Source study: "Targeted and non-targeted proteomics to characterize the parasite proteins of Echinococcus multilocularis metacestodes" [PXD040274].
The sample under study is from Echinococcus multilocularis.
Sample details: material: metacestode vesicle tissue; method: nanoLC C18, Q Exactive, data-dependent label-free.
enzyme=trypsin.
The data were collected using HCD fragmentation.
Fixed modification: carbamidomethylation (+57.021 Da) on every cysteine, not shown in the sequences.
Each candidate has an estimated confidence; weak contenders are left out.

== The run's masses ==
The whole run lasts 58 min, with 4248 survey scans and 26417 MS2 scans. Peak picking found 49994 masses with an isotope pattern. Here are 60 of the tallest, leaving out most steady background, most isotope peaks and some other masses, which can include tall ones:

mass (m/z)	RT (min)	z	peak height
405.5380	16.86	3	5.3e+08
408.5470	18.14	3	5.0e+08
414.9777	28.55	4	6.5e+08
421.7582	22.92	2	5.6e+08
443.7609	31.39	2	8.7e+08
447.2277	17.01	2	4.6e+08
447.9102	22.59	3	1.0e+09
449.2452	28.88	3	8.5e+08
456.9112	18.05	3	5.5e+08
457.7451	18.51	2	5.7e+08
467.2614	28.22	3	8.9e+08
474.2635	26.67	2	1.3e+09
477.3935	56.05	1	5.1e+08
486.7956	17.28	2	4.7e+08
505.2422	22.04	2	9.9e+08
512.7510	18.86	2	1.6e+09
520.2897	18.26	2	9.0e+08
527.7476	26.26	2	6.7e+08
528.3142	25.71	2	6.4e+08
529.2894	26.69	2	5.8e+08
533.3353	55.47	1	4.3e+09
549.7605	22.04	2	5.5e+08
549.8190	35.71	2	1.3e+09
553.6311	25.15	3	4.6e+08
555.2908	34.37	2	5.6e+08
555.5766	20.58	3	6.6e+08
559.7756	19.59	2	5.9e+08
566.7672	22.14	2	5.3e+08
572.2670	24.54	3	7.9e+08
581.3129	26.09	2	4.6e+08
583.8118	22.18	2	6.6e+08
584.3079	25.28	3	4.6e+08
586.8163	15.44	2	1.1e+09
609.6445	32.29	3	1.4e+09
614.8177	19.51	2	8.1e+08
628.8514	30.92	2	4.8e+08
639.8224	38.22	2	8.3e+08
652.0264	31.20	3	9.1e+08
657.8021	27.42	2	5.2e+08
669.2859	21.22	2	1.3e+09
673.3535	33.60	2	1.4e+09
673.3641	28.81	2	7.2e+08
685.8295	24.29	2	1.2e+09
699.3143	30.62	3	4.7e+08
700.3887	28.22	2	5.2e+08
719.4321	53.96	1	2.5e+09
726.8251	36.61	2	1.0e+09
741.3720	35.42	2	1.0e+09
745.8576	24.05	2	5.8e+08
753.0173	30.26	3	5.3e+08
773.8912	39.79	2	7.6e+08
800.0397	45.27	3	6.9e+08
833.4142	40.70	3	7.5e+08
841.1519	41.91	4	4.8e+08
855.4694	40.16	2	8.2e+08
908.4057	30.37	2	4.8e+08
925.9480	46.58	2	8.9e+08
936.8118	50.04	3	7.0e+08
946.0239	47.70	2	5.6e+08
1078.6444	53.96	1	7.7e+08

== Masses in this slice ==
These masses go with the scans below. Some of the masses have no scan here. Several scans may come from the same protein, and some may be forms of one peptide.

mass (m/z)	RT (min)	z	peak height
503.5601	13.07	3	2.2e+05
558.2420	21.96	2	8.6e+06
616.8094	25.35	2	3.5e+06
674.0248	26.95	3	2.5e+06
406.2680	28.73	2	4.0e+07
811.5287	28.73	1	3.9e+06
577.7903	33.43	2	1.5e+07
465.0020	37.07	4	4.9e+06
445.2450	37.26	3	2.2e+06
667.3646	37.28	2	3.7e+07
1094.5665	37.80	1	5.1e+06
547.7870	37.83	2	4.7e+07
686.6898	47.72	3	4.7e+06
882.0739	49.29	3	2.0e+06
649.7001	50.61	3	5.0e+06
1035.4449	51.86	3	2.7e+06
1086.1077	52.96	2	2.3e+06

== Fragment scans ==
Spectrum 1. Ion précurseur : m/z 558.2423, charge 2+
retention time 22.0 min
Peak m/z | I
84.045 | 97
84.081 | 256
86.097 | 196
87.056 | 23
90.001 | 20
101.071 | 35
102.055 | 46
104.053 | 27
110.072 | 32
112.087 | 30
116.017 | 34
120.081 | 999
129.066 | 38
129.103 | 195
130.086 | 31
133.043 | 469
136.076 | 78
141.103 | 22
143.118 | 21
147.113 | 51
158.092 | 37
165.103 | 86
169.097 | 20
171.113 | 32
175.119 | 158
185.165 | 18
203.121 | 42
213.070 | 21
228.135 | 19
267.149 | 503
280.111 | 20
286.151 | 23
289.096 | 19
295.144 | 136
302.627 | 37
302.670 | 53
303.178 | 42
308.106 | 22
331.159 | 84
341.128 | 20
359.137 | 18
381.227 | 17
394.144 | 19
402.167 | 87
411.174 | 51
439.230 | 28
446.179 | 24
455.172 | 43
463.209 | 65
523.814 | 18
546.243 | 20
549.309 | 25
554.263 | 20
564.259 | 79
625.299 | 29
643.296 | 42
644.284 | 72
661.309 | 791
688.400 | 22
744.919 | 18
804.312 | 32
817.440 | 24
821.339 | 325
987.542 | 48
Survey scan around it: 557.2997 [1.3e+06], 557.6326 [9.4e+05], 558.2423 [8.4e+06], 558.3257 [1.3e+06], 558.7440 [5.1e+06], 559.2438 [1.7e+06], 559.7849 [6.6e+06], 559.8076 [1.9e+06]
Top candidate: FFCPTCQR, near certain
Marked peaks: [(84.045, "Imm-Q-17"), (101.071, "Imm-Q"), (112.087, "Imm-R-17"), (120.081, "Imm-F"), (133.043, "Imm-C(cam)"), (158.092, "y1-17"), (175.119, "y1"), (267.149, "a2"), (280.111, "internal-FC-28"), (286.151, "y2-17"), (289.096, "internal-CQ"), (295.144, "b2"), (303.178, "y2"), (308.106, "internal-FC"), (331.159, "y5^2"), (341.128, "internal-CPT-18"), (359.137, "internal-CPT"), (402.167, "y6-18^2"), (411.174, "y6^2"), (446.179, "y3-17"), (455.172, "b3"), (463.209, "y3"), (546.243, "y4-18"), (564.259, "y4"), (643.296, "y5-18"), (644.284, "y5-17"), (661.309, "y5"), (804.312, "y6-17"), (821.339, "y6")]

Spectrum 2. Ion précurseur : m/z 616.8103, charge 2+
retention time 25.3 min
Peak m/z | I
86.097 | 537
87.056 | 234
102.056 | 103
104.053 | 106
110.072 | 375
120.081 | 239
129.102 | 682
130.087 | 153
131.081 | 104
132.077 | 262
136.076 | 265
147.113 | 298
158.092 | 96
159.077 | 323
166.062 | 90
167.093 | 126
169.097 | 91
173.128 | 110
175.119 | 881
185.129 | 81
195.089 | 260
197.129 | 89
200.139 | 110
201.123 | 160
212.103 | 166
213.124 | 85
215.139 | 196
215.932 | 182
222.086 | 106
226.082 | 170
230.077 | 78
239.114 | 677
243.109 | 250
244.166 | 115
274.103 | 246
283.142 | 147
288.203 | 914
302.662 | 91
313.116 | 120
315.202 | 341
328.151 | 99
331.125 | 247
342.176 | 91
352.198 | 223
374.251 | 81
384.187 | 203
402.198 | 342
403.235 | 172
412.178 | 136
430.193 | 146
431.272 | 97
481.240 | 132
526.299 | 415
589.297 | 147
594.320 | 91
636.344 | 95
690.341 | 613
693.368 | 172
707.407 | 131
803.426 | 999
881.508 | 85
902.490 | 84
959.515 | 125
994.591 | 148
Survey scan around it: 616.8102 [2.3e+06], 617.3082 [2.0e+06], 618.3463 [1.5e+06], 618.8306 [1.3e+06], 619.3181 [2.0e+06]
Top candidate: TGDGVITADDLR, near certain
Marked peaks: [(86.097, "Imm-L/I"), (131.081, "a2"), (158.092, "y1-17"), (159.077, "b2"), (175.119, "y1"), (230.077, "internal-GDG"), (274.103, "b3"), (288.203, "y2"), (313.116, "b4-18"), (331.125, "b4"), (402.198, "a5"), (403.235, "y3"), (412.178, "b5-18"), (430.193, "b5"), (589.297, "y5"), (690.341, "y6"), (803.426, "y7"), (902.490, "y8"), (959.515, "y9")]

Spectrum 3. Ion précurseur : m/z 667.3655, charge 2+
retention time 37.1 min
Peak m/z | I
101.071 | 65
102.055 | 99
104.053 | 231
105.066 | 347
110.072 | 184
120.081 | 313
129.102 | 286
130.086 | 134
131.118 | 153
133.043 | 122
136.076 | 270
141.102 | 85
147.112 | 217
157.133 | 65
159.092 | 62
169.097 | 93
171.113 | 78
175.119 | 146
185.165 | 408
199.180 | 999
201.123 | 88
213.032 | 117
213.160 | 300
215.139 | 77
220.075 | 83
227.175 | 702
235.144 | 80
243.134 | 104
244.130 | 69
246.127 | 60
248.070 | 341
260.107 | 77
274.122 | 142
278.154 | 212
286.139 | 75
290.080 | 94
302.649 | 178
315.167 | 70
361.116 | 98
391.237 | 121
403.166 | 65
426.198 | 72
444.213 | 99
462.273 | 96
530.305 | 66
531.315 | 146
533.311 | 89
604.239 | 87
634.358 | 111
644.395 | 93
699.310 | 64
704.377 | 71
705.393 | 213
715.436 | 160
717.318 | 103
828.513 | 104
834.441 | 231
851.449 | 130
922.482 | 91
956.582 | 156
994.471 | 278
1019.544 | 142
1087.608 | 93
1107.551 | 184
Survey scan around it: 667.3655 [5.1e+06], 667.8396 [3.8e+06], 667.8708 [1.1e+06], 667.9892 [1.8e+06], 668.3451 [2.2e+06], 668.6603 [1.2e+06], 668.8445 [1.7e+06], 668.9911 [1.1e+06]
Top candidate: ILLCEATAAIMK, near certain
Marked peaks: [(102.055, "Imm-E"), (104.053, "Imm-M"), (129.102, "y1-18"), (130.086, "y1-17"), (133.043, "Imm-C(cam)"), (147.112, "y1"), (199.180, "a2"), (227.175, "b2"), (244.130, "internal-ATA"), (278.154, "y2"), (315.167, "internal-ATAA"), (361.116, "internal-CEA"), (391.237, "y3"), (403.166, "internal-LCE"), (462.273, "y4"), (533.311, "y5"), (634.358, "y6"), (705.393, "y7"), (834.441, "y8"), (994.471, "y9"), (1107.551, "y10")]

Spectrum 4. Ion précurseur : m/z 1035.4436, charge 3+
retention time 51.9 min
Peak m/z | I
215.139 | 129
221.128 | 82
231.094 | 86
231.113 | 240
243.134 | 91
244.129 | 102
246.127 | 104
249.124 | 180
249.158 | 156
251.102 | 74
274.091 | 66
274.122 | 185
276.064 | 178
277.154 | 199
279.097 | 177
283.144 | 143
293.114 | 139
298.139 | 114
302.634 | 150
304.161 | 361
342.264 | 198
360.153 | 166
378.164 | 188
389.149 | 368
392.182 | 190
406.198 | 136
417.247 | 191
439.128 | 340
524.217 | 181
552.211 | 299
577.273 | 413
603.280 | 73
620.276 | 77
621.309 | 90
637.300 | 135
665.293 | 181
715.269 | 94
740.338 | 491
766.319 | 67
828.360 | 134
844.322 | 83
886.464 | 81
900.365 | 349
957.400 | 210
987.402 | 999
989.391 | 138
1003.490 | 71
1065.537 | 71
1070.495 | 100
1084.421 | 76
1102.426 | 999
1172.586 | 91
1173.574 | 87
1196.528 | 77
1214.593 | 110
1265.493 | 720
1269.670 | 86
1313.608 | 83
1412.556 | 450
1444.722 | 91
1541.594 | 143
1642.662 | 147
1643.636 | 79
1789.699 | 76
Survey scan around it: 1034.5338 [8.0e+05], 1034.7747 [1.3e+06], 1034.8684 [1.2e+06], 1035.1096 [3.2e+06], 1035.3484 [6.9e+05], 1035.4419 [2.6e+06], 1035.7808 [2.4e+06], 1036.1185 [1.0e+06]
Top candidate: LCDYLYELSGVFTEFYDSCYCIER via the M+2 peak, near certain
Marked peaks: [(215.139, "internal-EL-28"), (221.128, "internal-FT-28"), (231.113, "internal-FT-18"), (243.134, "internal-EL"), (244.129, "internal-SGV"), (246.127, "a2"), (249.124, "internal-FT"), (249.158, "internal-YL-28"), (251.102, "internal-DY-28"), (274.122, "b2"), (276.064, "internal-CD"), (277.154, "internal-YL"), (279.097, "internal-DY"), (293.114, "internal-YE"), (304.161, "y2"), (360.153, "internal-FTE-18"), (378.164, "internal-FTE"), (389.149, "b3"), (392.182, "internal-DYL"), (406.198, "internal-LYE"), (417.247, "y3"), (439.128, "internal-CDY"), (524.217, "a4"), (552.211, "b4"), (577.273, "y4"), (637.300, "a5"), (665.293, "b5"), (740.338, "y5"), (828.360, "b6"), (900.365, "y6"), (957.400, "b7"), (987.402, "y7"), (1070.495, "b8"), (1084.421, "y8-18"), (1102.426, "y8"), (1196.528, "b10-18"), (1265.493, "y9"), (1313.608, "b11"), (1412.556, "y10"), (1541.594, "y11"), (1642.662, "y12"), (1789.699, "y13")]

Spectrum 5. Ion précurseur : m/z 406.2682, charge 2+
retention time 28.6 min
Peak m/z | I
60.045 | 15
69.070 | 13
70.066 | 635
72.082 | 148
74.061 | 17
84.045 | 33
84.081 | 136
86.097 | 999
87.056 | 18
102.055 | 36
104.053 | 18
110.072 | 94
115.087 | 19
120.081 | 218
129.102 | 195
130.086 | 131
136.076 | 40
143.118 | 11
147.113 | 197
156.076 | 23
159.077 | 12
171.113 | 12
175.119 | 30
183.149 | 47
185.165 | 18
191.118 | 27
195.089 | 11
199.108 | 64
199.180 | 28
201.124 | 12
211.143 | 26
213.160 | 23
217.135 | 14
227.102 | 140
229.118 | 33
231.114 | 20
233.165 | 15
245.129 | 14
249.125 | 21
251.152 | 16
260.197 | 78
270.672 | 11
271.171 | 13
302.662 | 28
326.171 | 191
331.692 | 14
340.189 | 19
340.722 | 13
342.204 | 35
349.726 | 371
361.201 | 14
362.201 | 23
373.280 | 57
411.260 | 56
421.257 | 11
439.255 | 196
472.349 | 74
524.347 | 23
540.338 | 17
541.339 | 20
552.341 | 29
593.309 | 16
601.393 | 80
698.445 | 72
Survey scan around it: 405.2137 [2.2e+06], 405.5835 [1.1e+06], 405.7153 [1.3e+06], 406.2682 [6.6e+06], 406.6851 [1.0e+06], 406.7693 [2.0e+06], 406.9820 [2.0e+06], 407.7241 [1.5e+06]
Top candidate: LPEVLIK, near certain
Marked peaks: [(70.066, "Imm-P"), (72.082, "Imm-V"), (84.045, "Imm-E-18"), (84.081, "Imm-K-17"), (86.097, "Imm-L/I"), (102.055, "Imm-E"), (129.102, "y1-18"), (130.086, "y1-17"), (147.113, "y1"), (183.149, "a2"), (185.165, "internal-VL-28"), (199.108, "internal-PE-28"), (201.124, "internal-EV-28"), (211.143, "b2"), (213.160, "internal-VL"), (227.102, "internal-PE"), (229.118, "internal-EV"), (260.197, "y2"), (326.171, "internal-PEV"), (340.189, "b3"), (340.722, "y6-18^2"), (342.204, "internal-EVL"), (349.726, "y6^2"), (373.280, "y3"), (411.260, "a4"), (439.255, "b4"), (472.349, "y4"), (524.347, "a5"), (552.341, "b5"), (601.393, "y5"), (698.445, "y6")]

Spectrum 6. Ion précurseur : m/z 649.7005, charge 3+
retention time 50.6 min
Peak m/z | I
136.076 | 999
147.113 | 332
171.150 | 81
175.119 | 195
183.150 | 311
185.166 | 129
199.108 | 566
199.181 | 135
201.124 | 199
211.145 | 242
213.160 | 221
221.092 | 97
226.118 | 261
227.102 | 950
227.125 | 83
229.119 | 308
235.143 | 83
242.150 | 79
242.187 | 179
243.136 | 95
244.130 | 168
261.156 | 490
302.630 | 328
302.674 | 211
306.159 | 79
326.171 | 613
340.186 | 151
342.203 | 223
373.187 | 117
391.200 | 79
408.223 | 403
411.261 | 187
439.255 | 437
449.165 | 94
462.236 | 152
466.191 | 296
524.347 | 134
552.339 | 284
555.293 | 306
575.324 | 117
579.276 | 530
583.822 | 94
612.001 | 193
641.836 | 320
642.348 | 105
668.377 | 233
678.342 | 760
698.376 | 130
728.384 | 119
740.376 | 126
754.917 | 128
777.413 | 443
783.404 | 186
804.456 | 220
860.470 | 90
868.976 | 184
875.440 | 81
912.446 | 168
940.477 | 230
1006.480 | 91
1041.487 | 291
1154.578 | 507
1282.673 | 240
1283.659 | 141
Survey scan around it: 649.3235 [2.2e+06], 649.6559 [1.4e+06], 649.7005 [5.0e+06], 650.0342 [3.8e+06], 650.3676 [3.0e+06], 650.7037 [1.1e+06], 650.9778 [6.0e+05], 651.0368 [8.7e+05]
Against scan 5, this peptide measures about 1135.56 Da heavier. Recurring here: that scan's b2, b3, b4, b5 and y1.
Top candidate: LPEVLIKLEEDLFFNK, near certain
Marked peaks: [(147.113, "y1"), (183.150, "a2"), (211.145, "b2"), (244.130, "y2-17"), (261.156, "y2"), (326.171, "internal-PEV"), (340.186, "b3"), (342.203, "internal-EVL"), (391.200, "y3-17"), (408.223, "y3"), (411.261, "a4"), (439.255, "b4"), (524.347, "a5"), (552.339, "b5"), (555.293, "y4"), (612.001, "y15^3"), (641.836, "y10^2"), (668.377, "y5"), (698.376, "y11^2"), (754.917, "y12^2"), (783.404, "y6"), (804.456, "y13^2"), (860.470, "y14-17^2"), (868.976, "y14^2"), (912.446, "y7"), (1041.487, "y8"), (1154.578, "y9"), (1282.673, "y10")]
Probably mixed in: YGIQITDSQYVVLCMR (3+), giving y1 175.119, b2 221.092, y2 306.159, b4 462.236, y3 466.191, y4 579.276, y5 678.342, y6 777.413, y7 940.477, b9 1006.480

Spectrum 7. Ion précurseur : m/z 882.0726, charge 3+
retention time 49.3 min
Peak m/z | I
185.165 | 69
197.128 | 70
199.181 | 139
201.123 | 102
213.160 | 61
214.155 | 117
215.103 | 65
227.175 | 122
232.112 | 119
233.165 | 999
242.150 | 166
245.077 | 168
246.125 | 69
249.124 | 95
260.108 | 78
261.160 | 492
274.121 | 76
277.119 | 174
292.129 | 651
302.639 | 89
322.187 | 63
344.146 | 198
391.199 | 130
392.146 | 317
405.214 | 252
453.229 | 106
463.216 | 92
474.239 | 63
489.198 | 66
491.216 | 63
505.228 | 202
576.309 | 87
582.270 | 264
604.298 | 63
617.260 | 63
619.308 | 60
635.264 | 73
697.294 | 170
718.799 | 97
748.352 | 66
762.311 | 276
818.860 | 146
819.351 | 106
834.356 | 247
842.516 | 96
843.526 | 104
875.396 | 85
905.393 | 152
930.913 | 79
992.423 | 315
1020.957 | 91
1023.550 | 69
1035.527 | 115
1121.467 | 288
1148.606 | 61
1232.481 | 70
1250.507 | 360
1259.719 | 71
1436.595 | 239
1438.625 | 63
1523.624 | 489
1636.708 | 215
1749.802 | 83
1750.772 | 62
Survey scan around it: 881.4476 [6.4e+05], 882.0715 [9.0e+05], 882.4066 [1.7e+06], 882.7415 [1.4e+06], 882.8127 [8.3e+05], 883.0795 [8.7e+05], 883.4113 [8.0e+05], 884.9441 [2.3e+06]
Top candidate: LFEDVYQIISWEESAHDEMFR, near certain
Marked peaks: [(199.181, "internal-II-28"), (201.123, "internal-IS"), (214.155, "internal-QI-28"), (215.103, "internal-DV"), (227.175, "internal-II"), (233.165, "a2"), (242.150, "internal-QI"), (245.077, "internal-ED"), (246.125, "internal-SW-28"), (249.124, "internal-FE-28"), (261.160, "b2"), (274.121, "internal-SW"), (277.119, "internal-FE"), (292.129, "internal-YQ"), (322.187, "y2"), (344.146, "internal-EDV"), (391.199, "internal-VYQ"), (392.146, "internal-FED"), (405.214, "internal-YQI"), (453.229, "y3"), (491.216, "internal-FEDV"), (505.228, "b4"), (582.270, "y4"), (604.298, "b5"), (697.294, "y5"), (718.799, "y11^2"), (762.311, "y12^2"), (818.860, "y13^2"), (834.356, "y6"), (875.396, "y14^2"), (905.393, "y7"), (930.913, "y15-17^2"), (992.423, "y8"), (1020.957, "y16^2"), (1121.467, "y9"), (1250.507, "y10"), (1436.595, "y11"), (1523.624, "y12"), (1636.708, "y13"), (1749.802, "y14")]

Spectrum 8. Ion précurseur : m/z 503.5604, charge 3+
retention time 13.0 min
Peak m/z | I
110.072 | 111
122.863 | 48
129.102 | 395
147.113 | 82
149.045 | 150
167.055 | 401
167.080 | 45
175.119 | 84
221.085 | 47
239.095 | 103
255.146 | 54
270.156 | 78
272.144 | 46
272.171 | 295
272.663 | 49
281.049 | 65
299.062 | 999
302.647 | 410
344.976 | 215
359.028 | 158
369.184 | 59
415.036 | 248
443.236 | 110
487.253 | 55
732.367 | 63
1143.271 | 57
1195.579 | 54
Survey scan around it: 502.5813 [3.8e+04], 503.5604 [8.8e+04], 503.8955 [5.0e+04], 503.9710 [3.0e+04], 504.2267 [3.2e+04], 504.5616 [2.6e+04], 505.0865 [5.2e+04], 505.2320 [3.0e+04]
Top candidate: unassigned

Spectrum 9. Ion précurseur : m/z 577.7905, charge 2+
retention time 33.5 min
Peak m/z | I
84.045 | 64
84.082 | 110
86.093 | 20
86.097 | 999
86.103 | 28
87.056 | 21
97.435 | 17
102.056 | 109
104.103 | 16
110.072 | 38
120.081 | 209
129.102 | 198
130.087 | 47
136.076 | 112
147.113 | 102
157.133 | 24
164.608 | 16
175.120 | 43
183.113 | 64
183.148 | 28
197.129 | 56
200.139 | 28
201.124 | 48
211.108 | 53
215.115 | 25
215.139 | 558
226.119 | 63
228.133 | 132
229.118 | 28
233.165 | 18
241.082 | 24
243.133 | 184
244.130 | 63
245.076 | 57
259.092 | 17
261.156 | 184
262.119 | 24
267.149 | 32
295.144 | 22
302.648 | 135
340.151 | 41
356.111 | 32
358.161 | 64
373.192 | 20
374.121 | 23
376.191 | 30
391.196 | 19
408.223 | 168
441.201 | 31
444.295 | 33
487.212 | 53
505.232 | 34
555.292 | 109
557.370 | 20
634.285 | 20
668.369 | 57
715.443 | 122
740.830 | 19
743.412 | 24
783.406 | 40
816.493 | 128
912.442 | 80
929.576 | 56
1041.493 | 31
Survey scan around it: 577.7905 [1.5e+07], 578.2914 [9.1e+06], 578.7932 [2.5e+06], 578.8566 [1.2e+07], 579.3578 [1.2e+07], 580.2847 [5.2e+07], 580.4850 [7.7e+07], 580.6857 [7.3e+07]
Compared with scan 6, the neutral mass is about 792.51 Da lighter. The peaks in common include that scan's y1, y2, y3, y4, y5, y6, y7 and y8.
Top candidate: LEEDLFFNK, near certain
Marked peaks: [(84.045, "Imm-E-18"), (84.082, "Imm-K-17"), (86.097, "Imm-L/I"), (87.056, "Imm-N"), (102.056, "Imm-E"), (120.081, "Imm-F"), (129.102, "y1-18"), (130.087, "y1-17"), (147.113, "y1"), (201.124, "internal-DL-28"), (215.139, "a2"), (229.118, "internal-DL"), (241.082, "internal-EE-18"), (243.133, "b2"), (244.130, "y2-17"), (245.076, "internal-ED"), (259.092, "internal-EE"), (261.156, "y2"), (262.119, "internal-FN"), (267.149, "internal-FF-28"), (295.144, "internal-FF"), (340.151, "internal-EDL-18"), (356.111, "internal-EED-18"), (358.161, "internal-EDL"), (374.121, "internal-EED"), (391.196, "y3-17"), (408.223, "y3"), (487.212, "b4"), (505.232, "internal-EDLF"), (555.292, "y4"), (668.369, "y5"), (783.406, "y6"), (912.442, "y7"), (1041.493, "y8")]

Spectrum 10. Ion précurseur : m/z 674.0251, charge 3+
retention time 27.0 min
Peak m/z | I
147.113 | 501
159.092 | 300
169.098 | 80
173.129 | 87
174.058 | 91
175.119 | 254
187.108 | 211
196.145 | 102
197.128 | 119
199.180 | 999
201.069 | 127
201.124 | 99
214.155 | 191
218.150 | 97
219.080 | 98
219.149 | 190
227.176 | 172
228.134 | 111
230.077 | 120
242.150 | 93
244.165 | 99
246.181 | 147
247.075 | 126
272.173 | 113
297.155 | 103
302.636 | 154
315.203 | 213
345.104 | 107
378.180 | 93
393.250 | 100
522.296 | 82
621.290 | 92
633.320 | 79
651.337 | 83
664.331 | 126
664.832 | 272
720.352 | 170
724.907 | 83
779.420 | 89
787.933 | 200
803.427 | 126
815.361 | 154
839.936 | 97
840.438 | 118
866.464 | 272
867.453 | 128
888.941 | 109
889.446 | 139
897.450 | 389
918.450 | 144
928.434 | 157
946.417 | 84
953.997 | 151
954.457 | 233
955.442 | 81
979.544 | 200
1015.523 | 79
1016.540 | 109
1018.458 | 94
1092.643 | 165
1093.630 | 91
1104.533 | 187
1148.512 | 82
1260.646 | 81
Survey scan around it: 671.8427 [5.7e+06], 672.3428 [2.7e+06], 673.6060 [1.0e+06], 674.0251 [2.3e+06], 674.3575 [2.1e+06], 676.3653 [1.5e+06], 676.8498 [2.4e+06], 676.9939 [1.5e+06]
Top candidate: IIDDDNNKLISKEEFVK, near certain
Marked peaks: [(147.113, "y1"), (197.128, "y3^2"), (199.180, "a2"), (227.176, "b2"), (246.181, "y2"), (345.104, "internal-DDN"), (393.250, "y3"), (522.296, "y4"), (633.320, "y5-18"), (651.337, "y5"), (724.907, "y12^2"), (839.936, "y14^2"), (840.438, "y14^2 isotope"), (866.464, "y7"), (888.941, "y15-17^2"), (889.446, "y15-17^2 isotope"), (897.450, "y15^2"), (928.434, "b8"), (953.997, "y16^2"), (979.544, "y8"), (1092.643, "y9")]

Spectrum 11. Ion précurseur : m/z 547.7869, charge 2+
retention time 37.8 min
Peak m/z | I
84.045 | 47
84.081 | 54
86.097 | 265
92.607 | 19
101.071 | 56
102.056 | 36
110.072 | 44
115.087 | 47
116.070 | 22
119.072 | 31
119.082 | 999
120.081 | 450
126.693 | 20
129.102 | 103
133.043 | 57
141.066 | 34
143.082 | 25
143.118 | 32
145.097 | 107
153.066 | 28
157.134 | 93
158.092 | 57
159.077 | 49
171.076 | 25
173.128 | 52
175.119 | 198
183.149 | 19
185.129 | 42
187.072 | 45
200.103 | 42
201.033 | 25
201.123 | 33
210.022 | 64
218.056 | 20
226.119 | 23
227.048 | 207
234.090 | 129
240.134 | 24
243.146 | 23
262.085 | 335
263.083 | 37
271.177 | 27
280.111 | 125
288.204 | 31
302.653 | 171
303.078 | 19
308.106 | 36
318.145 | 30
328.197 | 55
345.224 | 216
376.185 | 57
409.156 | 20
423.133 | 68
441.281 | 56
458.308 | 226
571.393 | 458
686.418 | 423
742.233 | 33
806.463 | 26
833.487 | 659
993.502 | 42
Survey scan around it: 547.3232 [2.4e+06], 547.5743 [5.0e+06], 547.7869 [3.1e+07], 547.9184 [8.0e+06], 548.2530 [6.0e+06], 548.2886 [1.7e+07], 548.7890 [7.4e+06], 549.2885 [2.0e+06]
Top candidate: TCFDILGIR, near certain
Marked peaks: [(86.097, "Imm-L/I"), (120.081, "Imm-F"), (133.043, "Imm-C(cam)"), (158.092, "y1-17"), (175.119, "y1"), (234.090, "a2"), (262.085, "b2"), (271.177, "y2-17"), (280.111, "internal-CF-28"), (288.204, "y2"), (308.106, "internal-CF"), (328.197, "y3-17"), (345.224, "y3"), (376.185, "internal-FDI"), (409.156, "b3"), (423.133, "internal-CFD"), (441.281, "y4-17"), (458.308, "y4"), (571.393, "y5"), (686.418, "y6"), (833.487, "y7")]

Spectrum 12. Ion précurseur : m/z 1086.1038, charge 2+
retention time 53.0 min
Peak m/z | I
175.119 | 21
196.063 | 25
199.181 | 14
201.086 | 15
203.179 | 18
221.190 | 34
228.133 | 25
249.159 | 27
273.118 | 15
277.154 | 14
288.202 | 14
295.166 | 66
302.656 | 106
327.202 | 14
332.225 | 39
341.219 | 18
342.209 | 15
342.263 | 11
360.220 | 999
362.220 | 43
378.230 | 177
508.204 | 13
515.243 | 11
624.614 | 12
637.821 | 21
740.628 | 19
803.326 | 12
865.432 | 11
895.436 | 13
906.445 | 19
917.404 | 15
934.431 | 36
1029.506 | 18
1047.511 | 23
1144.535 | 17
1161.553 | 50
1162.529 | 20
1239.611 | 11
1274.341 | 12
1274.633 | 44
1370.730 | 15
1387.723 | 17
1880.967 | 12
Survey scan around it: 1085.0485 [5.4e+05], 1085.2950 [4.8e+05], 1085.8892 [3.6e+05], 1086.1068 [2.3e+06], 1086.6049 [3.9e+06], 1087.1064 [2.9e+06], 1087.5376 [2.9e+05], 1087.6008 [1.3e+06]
Top candidate: no peptide assigned

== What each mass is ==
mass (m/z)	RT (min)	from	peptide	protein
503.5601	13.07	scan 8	unknown	-
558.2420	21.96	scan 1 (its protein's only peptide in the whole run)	FFCPTCQR	Lipopolysaccharide induced TNF alpha factor (A0A068Y581) (rests on one peptide)
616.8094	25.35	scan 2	TGDGVITADDLR	Calcyphosin protein (A0A068Y9B8)
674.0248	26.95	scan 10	IIDDDNNKLISKEEFVK	Calcyphosin protein (A0A068Y9B8)
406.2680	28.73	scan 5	LPEVLIK	arginine--tRNA ligase (A0A068XVN0)
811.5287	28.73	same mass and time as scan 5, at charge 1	LPEVLIK	arginine--tRNA ligase (A0A068XVN0)
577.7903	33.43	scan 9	LEEDLFFNK	arginine--tRNA ligase (A0A068XVN0)
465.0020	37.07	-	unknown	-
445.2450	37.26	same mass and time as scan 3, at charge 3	ILLCEATAAIMK	arginine--tRNA ligase (A0A068XVN0)
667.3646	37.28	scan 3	ILLCEATAAIMK	arginine--tRNA ligase (A0A068XVN0)
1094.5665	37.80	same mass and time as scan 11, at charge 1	TCFDILGIR	arginine--tRNA ligase (A0A068XVN0)
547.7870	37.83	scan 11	TCFDILGIR	arginine--tRNA ligase (A0A068XVN0)
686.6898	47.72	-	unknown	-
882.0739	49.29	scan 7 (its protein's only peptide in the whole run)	LFEDVYQIISWEESAHDEMFR	Cul5 protein (A0A068Y3C9) (rests on one peptide)
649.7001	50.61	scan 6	LPEVLIKLEEDLFFNK	arginine--tRNA ligase (A0A068XVN0)
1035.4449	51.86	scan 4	LCDYLYELSGVFTEFYDSCYCIER via the M+2 peak	arginine--tRNA ligase (A0A068XVN0)
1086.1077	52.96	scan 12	unknown	-

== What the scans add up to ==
- Scans 2 and 10: 2 peptides of Calcyphosin protein (A0A068Y9B8). These scans cover residues 50-66 and 126-137 of its 208 residues.
- Scans 3, 4, 5, 6, 9 and 11: 6 peptides of arginine--tRNA ligase (EmuJ_000348100, A0A068XVN0). These scans cover residues 583-622 and 635-655 of its 660 residues.